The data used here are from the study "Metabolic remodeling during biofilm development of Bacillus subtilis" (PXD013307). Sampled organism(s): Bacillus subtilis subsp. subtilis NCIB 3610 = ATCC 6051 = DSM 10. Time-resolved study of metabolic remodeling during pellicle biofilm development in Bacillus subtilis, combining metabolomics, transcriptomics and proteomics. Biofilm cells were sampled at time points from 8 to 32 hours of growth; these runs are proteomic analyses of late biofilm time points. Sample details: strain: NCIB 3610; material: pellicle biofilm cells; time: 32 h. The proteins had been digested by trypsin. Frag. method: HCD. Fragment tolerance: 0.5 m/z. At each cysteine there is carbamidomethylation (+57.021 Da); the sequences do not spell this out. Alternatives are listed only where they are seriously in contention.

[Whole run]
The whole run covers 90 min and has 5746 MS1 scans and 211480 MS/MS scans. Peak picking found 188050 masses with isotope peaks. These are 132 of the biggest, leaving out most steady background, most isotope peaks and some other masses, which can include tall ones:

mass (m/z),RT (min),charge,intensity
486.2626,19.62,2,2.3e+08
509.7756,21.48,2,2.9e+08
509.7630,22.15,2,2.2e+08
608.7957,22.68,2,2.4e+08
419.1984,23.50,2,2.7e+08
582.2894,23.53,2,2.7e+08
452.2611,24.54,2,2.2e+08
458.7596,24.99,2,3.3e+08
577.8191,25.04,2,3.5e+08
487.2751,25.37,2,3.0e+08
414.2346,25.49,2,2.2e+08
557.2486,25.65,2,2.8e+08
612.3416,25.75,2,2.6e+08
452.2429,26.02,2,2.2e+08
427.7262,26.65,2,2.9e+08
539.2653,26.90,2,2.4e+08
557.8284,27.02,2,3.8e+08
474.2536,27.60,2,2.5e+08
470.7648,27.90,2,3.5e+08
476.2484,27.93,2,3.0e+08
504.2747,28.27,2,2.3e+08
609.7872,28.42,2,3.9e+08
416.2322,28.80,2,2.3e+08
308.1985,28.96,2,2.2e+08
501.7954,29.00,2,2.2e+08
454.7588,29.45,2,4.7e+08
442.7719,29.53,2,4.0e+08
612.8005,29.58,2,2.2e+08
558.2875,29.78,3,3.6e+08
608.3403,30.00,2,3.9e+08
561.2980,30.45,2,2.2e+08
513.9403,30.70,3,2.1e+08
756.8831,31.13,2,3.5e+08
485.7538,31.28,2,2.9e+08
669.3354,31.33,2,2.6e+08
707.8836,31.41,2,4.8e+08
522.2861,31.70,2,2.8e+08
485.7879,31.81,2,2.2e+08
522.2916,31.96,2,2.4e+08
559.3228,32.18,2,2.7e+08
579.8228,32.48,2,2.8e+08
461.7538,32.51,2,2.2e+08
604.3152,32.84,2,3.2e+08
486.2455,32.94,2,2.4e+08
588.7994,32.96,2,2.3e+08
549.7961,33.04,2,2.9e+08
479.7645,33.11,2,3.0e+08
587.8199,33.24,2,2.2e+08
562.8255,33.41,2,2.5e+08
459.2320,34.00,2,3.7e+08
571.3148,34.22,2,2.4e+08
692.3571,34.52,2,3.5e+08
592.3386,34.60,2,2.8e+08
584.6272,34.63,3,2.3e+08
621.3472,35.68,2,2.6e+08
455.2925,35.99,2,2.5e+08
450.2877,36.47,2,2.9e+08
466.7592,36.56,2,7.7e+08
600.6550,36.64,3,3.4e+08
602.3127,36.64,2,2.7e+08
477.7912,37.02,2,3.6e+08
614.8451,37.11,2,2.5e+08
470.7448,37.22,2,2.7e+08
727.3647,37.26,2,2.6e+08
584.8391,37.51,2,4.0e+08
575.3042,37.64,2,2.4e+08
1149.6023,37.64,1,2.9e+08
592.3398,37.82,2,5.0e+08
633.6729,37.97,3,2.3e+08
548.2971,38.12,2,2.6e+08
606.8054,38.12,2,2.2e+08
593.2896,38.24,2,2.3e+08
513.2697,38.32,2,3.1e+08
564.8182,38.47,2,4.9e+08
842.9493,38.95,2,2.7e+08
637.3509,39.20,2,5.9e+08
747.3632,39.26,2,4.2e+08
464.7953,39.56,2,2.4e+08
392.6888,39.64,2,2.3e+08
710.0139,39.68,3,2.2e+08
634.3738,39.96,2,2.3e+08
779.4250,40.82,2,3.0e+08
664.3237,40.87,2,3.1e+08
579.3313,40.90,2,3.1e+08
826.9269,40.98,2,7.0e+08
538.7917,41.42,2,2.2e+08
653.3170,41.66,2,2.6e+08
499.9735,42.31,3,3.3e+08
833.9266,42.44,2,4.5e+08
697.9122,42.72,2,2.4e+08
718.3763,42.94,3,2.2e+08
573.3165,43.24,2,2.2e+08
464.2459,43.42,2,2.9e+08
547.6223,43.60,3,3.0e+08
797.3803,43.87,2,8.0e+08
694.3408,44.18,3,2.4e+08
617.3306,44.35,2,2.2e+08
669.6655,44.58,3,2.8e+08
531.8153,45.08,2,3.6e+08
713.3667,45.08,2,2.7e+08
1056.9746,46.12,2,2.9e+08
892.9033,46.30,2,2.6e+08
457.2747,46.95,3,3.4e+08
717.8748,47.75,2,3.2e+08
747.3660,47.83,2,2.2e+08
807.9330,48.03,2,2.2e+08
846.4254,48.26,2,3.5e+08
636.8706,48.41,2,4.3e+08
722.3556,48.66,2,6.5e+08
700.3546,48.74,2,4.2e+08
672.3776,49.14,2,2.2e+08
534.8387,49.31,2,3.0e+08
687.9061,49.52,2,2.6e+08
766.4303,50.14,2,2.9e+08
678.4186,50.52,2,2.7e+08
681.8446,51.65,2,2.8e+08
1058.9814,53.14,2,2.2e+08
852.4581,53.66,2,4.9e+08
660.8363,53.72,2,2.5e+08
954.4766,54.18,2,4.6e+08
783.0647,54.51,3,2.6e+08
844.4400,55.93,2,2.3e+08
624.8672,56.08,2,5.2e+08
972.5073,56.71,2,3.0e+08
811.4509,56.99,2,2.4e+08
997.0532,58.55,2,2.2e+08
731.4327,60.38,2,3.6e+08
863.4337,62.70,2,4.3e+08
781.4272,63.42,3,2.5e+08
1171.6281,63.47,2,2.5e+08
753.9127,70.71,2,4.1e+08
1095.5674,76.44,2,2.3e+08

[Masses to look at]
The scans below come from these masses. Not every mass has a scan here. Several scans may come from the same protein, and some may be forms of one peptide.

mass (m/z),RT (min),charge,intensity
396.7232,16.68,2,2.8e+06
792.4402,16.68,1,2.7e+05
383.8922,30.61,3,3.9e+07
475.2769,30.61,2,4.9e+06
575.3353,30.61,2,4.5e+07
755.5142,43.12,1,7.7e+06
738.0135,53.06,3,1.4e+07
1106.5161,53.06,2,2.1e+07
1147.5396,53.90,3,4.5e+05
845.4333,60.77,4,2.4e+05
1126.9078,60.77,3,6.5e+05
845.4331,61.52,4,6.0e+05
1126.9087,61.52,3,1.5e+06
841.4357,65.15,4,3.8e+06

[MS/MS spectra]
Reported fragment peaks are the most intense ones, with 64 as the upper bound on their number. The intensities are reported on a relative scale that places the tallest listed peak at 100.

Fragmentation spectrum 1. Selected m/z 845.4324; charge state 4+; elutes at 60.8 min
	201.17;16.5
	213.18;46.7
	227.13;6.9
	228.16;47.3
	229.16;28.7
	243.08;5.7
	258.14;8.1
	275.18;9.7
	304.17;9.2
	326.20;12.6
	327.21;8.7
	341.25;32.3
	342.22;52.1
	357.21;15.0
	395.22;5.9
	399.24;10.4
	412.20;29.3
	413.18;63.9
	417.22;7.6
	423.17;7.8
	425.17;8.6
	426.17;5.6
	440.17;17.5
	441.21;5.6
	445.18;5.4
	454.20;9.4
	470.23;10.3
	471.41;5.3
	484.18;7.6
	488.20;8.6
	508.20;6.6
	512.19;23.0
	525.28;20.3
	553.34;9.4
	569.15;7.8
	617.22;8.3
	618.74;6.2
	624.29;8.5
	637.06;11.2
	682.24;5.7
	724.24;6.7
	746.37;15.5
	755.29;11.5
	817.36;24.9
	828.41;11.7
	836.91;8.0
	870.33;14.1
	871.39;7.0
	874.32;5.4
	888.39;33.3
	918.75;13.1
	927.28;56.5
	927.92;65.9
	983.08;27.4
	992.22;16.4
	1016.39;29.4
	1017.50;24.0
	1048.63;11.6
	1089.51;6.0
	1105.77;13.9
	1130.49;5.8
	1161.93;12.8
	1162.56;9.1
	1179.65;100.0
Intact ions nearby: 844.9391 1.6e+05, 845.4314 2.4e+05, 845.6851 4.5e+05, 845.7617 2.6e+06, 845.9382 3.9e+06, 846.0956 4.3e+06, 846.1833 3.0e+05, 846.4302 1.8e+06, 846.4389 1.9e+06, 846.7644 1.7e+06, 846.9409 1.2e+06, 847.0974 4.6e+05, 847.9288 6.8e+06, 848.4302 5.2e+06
Identified fragments: 227.13 [b(2)] | 341.25 [b(3)] | 454.20 [b(4)] | 553.34 [b(5)] | 1048.63 [y(10)] | 1089.51 [y(30)³⁺] | 1162.56 [y(11)-NH3] | 1179.65 [y(11)]
Peptide matches:
1. IINIVGNLWKEPGANMFTNSMM(+15.99)NAALINASK [0.70]
2. IINIVGNLWKEPGANMFTNSM(+15.99)MNAALINASK [0.15]
3. IINIVGNLWKEPGANM(+15.99)FTNSMMNAALINASK [0.05]
Same sequence; the site is what is uncertain.
From: NADPH-dependent reductase BacG (bacG, P39644)

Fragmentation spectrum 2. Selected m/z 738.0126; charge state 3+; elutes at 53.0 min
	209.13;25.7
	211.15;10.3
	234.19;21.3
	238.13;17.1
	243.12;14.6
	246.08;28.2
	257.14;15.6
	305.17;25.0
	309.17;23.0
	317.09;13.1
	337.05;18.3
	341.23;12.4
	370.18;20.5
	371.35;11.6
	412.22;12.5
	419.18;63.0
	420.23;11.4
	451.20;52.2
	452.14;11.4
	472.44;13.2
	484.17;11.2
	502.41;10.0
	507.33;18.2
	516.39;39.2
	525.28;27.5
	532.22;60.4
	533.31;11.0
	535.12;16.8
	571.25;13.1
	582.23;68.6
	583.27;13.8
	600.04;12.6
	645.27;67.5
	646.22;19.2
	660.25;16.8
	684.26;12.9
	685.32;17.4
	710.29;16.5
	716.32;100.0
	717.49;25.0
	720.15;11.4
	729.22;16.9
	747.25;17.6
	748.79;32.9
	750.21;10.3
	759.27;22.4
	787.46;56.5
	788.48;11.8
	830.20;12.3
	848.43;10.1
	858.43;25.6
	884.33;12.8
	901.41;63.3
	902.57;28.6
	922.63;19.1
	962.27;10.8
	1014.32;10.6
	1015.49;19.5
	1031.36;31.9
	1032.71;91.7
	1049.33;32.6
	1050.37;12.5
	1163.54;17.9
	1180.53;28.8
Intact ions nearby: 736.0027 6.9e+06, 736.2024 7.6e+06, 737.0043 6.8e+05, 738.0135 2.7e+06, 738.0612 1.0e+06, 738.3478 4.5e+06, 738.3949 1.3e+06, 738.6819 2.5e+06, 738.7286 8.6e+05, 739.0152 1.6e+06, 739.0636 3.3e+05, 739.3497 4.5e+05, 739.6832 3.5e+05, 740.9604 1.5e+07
Identified fragments: 209.13 [b(2)-H2O] | 234.19 [y(2)] | 305.17 [y(3)] | 337.05 [b(4)-H2O] | 419.18 [y(4)] | 420.23 [y(4) 13C] | 451.20 [b(5)-H2O or y(9)²⁺] | 516.39 [b(10)-H2O²⁺ or y(10)²⁺] | 525.28 [b(10)²⁺] | 532.22 [y(5)] | 533.31 [y(5) 13C] | 600.04 [b(6)] | 645.27 [y(6)] | 646.22 [y(6) 13C] | 716.32 [y(7)] | 717.49 [y(7) 13C] | 729.22 [b(7)-H2O] | 747.25 [b(7)] | 748.79 [b(14)²⁺] | 787.46 [y(8)] | 788.48 [y(8) 13C] | 848.43 [b(8)] | 901.41 [y(9)] | 902.57 [y(9) 13C] | 962.27 [b(9)] | 1049.33 [b(10)] | 1050.37 [b(10) 13C] | 1163.54 [y(11)] | 1180.53 [b(11)]
Peptide matches:
1. EPGANMFTNSMMNAALINASK [0.99]
From: NADPH-dependent reductase BacG (bacG, P39644)

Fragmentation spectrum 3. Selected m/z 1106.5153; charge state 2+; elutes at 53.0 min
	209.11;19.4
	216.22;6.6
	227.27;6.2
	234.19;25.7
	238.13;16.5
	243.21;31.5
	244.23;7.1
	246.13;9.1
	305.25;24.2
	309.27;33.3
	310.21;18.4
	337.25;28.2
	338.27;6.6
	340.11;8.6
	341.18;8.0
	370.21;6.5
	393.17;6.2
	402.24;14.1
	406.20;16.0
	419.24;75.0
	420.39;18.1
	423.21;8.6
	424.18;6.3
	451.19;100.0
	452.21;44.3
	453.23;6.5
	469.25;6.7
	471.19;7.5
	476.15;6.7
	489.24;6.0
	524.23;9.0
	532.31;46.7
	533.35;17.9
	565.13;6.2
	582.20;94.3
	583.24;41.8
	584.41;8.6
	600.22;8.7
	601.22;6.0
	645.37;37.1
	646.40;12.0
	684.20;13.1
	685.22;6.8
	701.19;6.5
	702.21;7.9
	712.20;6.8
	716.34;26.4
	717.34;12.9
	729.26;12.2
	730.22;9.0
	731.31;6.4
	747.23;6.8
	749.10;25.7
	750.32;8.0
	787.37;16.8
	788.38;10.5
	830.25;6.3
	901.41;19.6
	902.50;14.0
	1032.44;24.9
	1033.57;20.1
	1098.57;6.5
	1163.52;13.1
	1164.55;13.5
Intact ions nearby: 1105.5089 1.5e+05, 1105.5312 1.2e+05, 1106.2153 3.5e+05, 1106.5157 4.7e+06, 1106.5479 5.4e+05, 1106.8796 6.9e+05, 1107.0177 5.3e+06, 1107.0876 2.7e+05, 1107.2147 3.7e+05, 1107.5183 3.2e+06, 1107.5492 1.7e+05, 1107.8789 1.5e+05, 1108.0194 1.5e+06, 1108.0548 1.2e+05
Same neutral mass as scan 2, at another charge and at about the same time. Recurring here: scan 2's y(3), y(4), y(5), y(6), y(7), y(8), y(9) and y(11).
Identified fragments: 209.11 [b(2)-H2O] | 216.22 [y(2)-H2O] | 227.27 [b(2)] | 234.19 [y(2)] | 305.25 [y(3)] | 337.25 [b(4)-H2O] | 402.24 [y(4)-NH3] | 419.24 [y(4)] | 420.39 [y(4) 13C] | 451.19 [b(5)-H2O] | 469.25 [b(5)] | 532.31 [y(5)] | 533.35 [y(5) 13C] | 582.20 [b(6)-H2O or y(11)²⁺] | 600.22 [b(6)] | 645.37 [y(6)] | 646.40 [y(6) 13C] | 716.34 [y(7)] | 717.34 [y(7) 13C] | 729.26 [b(7)-H2O] | 747.23 [b(7)] | 787.37 [y(8)] | 788.38 [y(8) 13C] | 830.25 [b(8)-H2O] | 901.41 [y(9)] | 902.50 [y(9) 13C] | 1032.44 [y(10)] | 1033.57 [y(10) 13C] | 1163.52 [y(11)]
Peptide matches:
1. EPGANMFTNSMMNAALINASK [0.99]
From: NADPH-dependent reductase BacG (bacG, P39644)

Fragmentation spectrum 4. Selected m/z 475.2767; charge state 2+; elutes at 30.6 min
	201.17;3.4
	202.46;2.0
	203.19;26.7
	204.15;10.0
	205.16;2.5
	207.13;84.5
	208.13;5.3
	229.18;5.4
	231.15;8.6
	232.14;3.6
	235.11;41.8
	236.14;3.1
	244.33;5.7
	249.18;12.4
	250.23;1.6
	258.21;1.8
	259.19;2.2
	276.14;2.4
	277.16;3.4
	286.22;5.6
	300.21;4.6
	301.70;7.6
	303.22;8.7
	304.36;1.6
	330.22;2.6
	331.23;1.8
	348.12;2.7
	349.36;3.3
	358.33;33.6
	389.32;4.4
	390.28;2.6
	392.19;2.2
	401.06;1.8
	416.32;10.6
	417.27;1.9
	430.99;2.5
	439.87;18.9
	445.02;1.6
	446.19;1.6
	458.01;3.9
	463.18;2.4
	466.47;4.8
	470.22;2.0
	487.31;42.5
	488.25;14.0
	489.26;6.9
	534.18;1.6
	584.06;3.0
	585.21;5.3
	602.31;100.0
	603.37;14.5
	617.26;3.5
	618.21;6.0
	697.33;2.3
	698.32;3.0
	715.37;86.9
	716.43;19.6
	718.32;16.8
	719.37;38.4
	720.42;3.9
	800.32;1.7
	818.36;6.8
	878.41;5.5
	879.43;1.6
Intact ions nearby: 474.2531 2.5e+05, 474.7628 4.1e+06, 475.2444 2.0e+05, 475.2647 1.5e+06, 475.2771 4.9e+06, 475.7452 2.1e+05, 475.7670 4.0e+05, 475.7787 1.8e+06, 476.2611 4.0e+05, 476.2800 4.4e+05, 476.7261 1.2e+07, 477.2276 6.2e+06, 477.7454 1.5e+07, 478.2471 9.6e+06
Identified fragments: 207.13 [a(2)] | 235.11 [b(2)] | 286.22 [y(2)-NH3] | 301.70 [y(5)²⁺] | 303.22 [y(2)] | 330.22 [b(3)-H2O] | 348.12 [b(3)] | 358.33 [y(6)²⁺] | 416.32 [y(3)] | 417.27 [y(3) 13C] | 439.87 [y(7)²⁺] | 463.18 [b(4)] | 470.22 [y(4)-NH3] | 487.31 [y(4)] | 488.25 [y(4) 13C] | 585.21 [y(5)-NH3] | 602.31 [y(5)] | 603.37 [y(5) 13C] | 697.33 [y(6)-H2O] | 698.32 [y(6)-NH3] | 715.37 [y(6)] | 716.43 [y(6) 13C] | 878.41 [y(7)] | 879.43 [y(7) 13C]
Peptide matches:
1. AYIDAIKR [0.99]
From: NADPH-dependent reductase BacG (bacG, P39644)

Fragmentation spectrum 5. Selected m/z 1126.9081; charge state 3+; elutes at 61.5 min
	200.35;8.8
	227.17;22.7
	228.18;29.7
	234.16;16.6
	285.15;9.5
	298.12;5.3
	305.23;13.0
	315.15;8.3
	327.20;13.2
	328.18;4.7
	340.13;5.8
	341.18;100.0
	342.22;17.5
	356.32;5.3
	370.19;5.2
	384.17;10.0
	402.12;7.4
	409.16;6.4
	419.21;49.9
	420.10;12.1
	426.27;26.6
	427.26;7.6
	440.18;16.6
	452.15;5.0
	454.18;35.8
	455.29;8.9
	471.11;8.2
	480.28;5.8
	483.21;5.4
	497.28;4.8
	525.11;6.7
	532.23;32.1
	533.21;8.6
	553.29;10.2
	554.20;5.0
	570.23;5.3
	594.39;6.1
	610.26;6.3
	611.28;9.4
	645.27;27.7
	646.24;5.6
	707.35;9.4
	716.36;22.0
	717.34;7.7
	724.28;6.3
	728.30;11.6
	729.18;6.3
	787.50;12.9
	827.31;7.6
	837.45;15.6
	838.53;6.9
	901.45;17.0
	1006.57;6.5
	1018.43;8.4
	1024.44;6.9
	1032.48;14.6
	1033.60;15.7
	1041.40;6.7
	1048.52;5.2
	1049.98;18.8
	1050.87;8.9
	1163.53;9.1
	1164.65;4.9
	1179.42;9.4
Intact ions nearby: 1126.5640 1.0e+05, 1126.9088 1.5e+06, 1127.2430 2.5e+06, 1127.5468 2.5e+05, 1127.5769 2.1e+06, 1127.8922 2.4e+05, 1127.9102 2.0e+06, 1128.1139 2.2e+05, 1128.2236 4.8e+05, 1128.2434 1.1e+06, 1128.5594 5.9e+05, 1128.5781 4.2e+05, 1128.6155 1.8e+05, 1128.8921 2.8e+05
Against scan 3, this peptide measures about 1166.69 Da heavier. Recurring here: scan 3's y(4), y(5), y(6), y(7), y(8), y(9), y(10) and y(11).
Identified fragments: 227.17 [b(2)] | 234.16 [y(2)] | 305.23 [y(3)] | 341.18 [b(3)] | 402.12 [y(4)-NH3] | 419.21 [y(4)] | 420.10 [y(4) 13C] | 426.27 [a(4)] | 454.18 [b(4)] | 455.29 [b(4) 13C] | 532.23 [y(5)] | 533.21 [y(5) 13C] | 553.29 [b(5)] | 554.20 [b(5) 13C] | 610.26 [b(6)] | 645.27 [y(6)] | 646.24 [y(6) 13C] | 707.35 [b(7)-NH3] | 716.36 [y(7)] | 717.34 [y(7) 13C] | 724.28 [b(7)] | 787.50 [y(8)] | 837.45 [b(8)] | 838.53 [b(8) 13C] | 901.45 [y(9)] | 1006.57 [b(9)-NH3] | 1032.48 [y(10)] | 1049.98 [y(20)²⁺] | 1163.53 [y(11)] | 1164.65 [y(11) 13C]
Peptide matches:
1. IINIVGNLWKEPGANM(+15.99)FTNSMMNAALINASK [0.50]
2. IINIVGNLWKEPGANMFTNSM(+15.99)MNAALINASK [0.30]
3. IINIVGNLWKEPGANMFTNSMM(+15.99)NAALINASK [0.15]
Same sequence; the site is what is uncertain.
From: NADPH-dependent reductase BacG (bacG, P39644)

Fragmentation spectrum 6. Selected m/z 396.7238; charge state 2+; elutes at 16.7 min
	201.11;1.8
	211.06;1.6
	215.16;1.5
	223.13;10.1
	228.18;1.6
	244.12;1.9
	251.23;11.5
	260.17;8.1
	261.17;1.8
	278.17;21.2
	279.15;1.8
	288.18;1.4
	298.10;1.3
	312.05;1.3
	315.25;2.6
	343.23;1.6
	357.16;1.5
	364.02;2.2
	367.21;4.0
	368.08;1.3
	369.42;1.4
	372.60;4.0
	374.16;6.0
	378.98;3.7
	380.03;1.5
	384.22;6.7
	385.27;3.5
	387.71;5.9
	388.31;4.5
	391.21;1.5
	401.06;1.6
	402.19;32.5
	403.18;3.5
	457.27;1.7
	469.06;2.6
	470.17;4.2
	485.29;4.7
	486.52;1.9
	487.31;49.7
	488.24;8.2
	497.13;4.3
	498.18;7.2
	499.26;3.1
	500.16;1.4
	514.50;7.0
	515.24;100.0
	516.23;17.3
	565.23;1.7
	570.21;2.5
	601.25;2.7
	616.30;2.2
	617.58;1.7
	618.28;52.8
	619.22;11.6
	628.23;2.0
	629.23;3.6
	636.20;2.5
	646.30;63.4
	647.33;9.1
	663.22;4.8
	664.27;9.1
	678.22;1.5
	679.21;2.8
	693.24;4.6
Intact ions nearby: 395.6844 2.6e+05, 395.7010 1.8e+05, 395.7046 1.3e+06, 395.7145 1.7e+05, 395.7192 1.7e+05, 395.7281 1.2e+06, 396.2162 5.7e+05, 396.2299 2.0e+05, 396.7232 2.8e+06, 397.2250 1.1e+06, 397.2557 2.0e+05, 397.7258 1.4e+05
Identified fragments: 260.17 [y(2)-H2O] | 278.17 [y(2)] | 315.25 [b(3)] | 384.22 [b(4)-H2O] | 402.19 [b(4)] | 403.18 [b(4) 13C] | 498.18 [b(5)-NH3] | 499.26 [b(5)-NH3 13C] | 515.24 [b(5)] | 516.23 [b(5) 13C] | 629.23 [b(6)-NH3] | 636.20 [y(6)] | 646.30 [b(6)] | 647.33 [b(6) 13C]
Peptide matches:
1. RASSLMK [0.95]
From: NADPH-dependent reductase BacG (bacG, P39644)

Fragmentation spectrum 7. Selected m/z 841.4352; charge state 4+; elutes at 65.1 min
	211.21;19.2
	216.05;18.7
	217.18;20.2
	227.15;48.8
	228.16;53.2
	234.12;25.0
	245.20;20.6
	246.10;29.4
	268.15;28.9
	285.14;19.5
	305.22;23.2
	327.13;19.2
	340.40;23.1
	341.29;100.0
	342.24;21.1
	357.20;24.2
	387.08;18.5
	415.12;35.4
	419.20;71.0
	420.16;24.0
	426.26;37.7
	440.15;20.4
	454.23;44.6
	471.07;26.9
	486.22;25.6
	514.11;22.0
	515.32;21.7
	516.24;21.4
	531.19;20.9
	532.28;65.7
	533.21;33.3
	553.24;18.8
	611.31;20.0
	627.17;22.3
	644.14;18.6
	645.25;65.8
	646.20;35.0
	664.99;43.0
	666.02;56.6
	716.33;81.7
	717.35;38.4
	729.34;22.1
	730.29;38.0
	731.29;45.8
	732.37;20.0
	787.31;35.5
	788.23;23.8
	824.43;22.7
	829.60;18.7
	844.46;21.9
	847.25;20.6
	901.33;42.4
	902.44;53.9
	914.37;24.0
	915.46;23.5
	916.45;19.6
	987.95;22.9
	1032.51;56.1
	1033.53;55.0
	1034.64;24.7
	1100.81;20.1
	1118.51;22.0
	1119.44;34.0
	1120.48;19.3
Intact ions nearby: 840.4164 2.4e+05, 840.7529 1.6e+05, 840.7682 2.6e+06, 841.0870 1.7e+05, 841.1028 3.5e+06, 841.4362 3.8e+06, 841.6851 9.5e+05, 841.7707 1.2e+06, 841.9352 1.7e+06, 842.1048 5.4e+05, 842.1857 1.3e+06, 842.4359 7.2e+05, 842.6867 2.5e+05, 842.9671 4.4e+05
Relative to scan 3, this peptide measures about 1150.70 Da heavier. Shared peaks include that scan's y(3), y(4), y(5), y(6), y(7), y(8), y(9) and y(10).
Identified fragments: 216.05 [y(2)-H2O] | 227.15 [b(2)] | 234.12 [y(2)] | 305.22 [y(3)] | 341.29 [b(3)] | 419.20 [y(4)] | 420.16 [y(4) 13C] | 454.23 [b(4)] | 532.28 [y(5)] | 553.24 [b(5)] | 645.25 [y(6)] | 646.20 [y(6) 13C] | 716.33 [y(7)] | 717.35 [y(7) 13C] | 787.31 [y(8)] | 901.33 [y(9)] | 1032.51 [y(10)] | 1100.81 [b(20)²⁺]
Peptide matches:
1. IINIVGNLWKEPGANMFTNSMMNAALINASK [0.90]
From: NADPH-dependent reductase BacG (bacG, P39644)

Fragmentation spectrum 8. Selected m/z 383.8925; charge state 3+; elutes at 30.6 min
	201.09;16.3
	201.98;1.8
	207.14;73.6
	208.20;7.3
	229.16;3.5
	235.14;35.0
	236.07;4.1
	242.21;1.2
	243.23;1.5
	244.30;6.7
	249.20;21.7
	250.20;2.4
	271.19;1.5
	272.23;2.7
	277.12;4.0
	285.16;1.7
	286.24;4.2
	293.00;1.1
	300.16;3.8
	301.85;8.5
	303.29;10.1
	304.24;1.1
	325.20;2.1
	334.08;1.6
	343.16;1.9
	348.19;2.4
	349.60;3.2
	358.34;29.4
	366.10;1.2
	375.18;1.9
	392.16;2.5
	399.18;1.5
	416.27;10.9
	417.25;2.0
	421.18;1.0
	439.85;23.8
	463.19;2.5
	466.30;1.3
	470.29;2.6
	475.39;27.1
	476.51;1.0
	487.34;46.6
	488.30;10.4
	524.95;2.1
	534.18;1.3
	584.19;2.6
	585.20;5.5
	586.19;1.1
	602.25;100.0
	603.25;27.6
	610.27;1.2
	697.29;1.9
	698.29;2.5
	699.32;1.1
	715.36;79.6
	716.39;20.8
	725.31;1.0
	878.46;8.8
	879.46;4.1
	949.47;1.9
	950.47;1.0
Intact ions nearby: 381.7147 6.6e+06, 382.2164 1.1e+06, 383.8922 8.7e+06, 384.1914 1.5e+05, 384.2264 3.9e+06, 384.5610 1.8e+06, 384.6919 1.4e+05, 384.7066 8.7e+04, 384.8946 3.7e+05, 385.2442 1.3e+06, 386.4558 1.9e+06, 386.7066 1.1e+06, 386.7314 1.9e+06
Against scan 4, the neutral mass is about 200.12 Da heavier. The two peak together, so the shorter may have broken off the longer in the ion source. Shared peaks include that scan's y(3), y(4), y(5), y(5)²⁺, y(6), y(6)²⁺, y(7) and y(7)²⁺.
Identified fragments: 201.09 [b(2)] | 272.23 [b(3)] | 286.24 [y(2)-NH3] | 301.85 [y(5)²⁺] | 303.29 [y(2)] | 358.34 [y(6)²⁺] | 416.27 [y(3)] | 417.25 [y(3) 13C] | 439.85 [y(7)²⁺] | 470.29 [y(4)-NH3] | 475.39 [y(8)²⁺] | 487.34 [y(4)] | 524.95 [y(9)²⁺] | 602.25 [y(5)] | 603.25 [y(5) 13C] | 715.36 [y(6)] | 716.39 [y(6) 13C] | 878.46 [y(7)] | 879.46 [y(7) 13C]
Peptide matches:
1. TVAYIDAIKR [0.99]
From: NADPH-dependent reductase BacG (bacG, P39644)

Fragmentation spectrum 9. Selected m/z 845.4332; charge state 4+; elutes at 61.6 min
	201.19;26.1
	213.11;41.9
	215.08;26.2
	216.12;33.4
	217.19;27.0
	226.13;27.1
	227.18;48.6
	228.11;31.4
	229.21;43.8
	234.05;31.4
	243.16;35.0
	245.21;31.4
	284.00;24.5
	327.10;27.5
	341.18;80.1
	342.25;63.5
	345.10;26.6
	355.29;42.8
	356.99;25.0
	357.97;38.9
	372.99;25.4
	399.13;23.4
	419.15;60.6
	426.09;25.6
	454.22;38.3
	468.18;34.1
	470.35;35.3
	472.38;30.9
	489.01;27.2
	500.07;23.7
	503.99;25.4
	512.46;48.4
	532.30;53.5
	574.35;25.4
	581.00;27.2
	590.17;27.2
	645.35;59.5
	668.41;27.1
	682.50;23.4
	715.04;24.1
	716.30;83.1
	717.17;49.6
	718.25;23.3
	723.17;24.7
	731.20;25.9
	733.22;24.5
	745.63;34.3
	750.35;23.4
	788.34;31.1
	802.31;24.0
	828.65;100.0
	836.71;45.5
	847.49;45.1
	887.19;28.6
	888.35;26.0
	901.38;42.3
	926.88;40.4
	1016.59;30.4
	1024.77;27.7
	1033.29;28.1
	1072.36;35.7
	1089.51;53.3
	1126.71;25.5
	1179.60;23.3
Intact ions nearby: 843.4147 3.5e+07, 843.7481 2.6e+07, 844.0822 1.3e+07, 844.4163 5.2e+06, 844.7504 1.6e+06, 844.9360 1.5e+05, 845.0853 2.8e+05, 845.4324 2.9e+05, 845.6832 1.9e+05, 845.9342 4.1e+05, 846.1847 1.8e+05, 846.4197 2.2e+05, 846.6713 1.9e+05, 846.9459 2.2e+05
Identified fragments: 227.18 [b(2)] | 234.05 [y(2)] | 341.18 [b(3)] | 419.15 [y(4)] | 454.22 [b(4)] | 532.30 [y(5)] | 590.17 [y(11)²⁺] | 645.35 [y(6)] | 716.30 [y(7)] | 717.17 [y(7) 13C] | 901.38 [y(9)] | 1089.51 [y(30)³⁺] | 1179.60 [y(11)]
Peptide matches:
1. IINIVGNLWKEPGANMFTNSMM(+15.99)NAALINASK [0.35]
2. IINIVGNLWKEPGANMFTNSM(+15.99)MNAALINASK [0.30]
3. IINIVGNLWKEPGANM(+15.99)FTNSMMNAALINASK [0.25]
Same sequence; the site is what is uncertain.
From: NADPH-dependent reductase BacG (bacG, P39644)

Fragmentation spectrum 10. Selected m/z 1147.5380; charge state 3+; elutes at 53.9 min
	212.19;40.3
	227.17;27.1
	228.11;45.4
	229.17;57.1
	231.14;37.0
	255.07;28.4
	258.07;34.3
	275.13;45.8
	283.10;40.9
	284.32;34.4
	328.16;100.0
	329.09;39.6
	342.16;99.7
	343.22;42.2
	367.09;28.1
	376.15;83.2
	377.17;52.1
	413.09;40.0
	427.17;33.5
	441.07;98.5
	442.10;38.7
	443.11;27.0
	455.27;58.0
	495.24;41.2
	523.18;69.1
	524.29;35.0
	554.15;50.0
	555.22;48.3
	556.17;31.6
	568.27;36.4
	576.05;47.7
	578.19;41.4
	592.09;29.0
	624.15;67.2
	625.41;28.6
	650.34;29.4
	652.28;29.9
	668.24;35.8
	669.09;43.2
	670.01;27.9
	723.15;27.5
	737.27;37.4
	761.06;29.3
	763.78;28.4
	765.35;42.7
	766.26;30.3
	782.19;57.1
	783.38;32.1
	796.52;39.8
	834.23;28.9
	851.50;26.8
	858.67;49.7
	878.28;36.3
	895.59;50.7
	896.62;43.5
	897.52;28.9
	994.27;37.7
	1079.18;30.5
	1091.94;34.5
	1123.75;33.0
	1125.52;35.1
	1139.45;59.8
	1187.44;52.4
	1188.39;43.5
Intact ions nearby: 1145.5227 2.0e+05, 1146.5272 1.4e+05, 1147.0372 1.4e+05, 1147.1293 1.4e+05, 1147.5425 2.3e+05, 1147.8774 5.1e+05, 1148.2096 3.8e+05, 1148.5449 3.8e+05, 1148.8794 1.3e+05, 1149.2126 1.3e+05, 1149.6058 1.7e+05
Identified fragments: 229.17 [b(2)] | 275.13 [y(2)] | 328.16 [b(3)] | 376.15 [y(3)] | 441.07 [b(4)] | 442.10 [b(4) 13C] | 523.18 [y(4)] | 554.15 [b(5)] | 624.15 [y(5)] | 650.34 [b(6)-H2O] | 668.24 [b(6)] | 796.52 [y(7)] | 895.59 [b(8)] | 1187.44 [y(10)] | 1188.39 [y(10) 13C]
Peptide matches:
1. LDVLINNIPGGAPDTFDNCNIEDM(+15.99)TATFTQK [0.90]
From: NADPH-dependent reductase BacG (bacG, P39644)

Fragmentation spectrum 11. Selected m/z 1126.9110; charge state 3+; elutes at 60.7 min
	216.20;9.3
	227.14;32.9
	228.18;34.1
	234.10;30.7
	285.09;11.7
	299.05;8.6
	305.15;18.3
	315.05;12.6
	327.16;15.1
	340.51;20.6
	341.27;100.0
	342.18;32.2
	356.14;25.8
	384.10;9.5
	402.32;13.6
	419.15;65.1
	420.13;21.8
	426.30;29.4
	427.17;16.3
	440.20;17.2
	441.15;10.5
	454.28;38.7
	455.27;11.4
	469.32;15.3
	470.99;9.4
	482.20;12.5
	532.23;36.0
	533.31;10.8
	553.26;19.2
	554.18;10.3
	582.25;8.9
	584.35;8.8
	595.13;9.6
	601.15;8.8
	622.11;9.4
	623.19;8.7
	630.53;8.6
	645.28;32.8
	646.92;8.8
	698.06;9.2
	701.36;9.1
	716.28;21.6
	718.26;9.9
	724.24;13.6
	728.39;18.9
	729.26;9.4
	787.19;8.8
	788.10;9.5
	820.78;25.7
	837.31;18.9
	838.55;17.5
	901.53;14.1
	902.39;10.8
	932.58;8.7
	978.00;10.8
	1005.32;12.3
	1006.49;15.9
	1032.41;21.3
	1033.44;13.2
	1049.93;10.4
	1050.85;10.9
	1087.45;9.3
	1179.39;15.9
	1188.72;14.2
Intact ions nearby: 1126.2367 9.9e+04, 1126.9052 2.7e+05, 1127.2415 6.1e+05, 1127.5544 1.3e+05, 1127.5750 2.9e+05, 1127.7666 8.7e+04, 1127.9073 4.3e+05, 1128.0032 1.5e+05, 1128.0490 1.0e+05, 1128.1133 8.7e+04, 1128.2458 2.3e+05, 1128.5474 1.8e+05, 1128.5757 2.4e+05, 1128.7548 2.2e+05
Against scan 7, the neutral mass is about 16.00 Da heavier. The peaks in common include that scan's y(2), y(3), y(4), y(5), y(6), y(7), y(9) and y(10).
Identified fragments: 227.14 [b(2)] | 234.10 [y(2)] | 305.15 [y(3)] | 341.27 [b(3)] | 419.15 [y(4)] | 420.13 [y(4) 13C] | 454.28 [b(4)] | 455.27 [b(4) 13C] | 532.23 [y(5)] | 533.31 [y(5) 13C] | 553.26 [b(5)] | 645.28 [y(6)] | 716.28 [y(7)] | 901.53 [y(9)] | 1006.49 [b(9)-NH3] | 1032.41 [y(10)] | 1033.44 [y(10) 13C] | 1049.93 [y(20)²⁺] | 1179.39 [y(11)]
Peptide matches:
1. IINIVGNLWKEPGANMFTNSM(+15.99)MNAALINASK [0.70]
2. IINIVGNLWKEPGANM(+15.99)FTNSMMNAALINASK [0.20]
3. IINIVGNLWKEPGANMFTNSMM(+15.99)NAALINASK [0.10]
Same sequence; the site is what is uncertain.
From: NADPH-dependent reductase BacG (bacG, P39644)

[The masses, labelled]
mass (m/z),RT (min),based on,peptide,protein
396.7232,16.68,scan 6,RASSLMK,bacG
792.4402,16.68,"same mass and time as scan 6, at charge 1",RASSLMK,bacG
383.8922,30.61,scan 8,TVAYIDAIKR,bacG
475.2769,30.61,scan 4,AYIDAIKR,bacG
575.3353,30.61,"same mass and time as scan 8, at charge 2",TVAYIDAIKR,bacG
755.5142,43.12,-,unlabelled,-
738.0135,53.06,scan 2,EPGANMFTNSMMNAALINASK,bacG
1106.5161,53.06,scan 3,EPGANMFTNSMMNAALINASK,bacG
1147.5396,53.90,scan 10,LDVLINNIPGGAPDTFDNCNIEDM(+15.99)TATFTQK,bacG
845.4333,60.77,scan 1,IINIVGNLWKEPGANMFTNSMM(+15.99)NAALINASK (site uncertain),bacG
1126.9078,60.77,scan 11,IINIVGNLWKEPGANMFTNSM(+15.99)MNAALINASK (site uncertain),bacG
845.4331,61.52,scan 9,IINIVGNLWKEPGANMFTNSMM(+15.99)NAALINASK (site uncertain),bacG
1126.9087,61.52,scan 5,IINIVGNLWKEPGANM(+15.99)FTNSMMNAALINASK (site uncertain),bacG
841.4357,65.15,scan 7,IINIVGNLWKEPGANMFTNSMMNAALINASK,bacG

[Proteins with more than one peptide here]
- Scans 1, 2, 3, 4, 5, 6, 7, 8, 9, 10 and 11: 6 peptides of NADPH-dependent reductase BacG (bacG, P39644). These scans cover residues 83-129 and 136-166 of its 259 residues.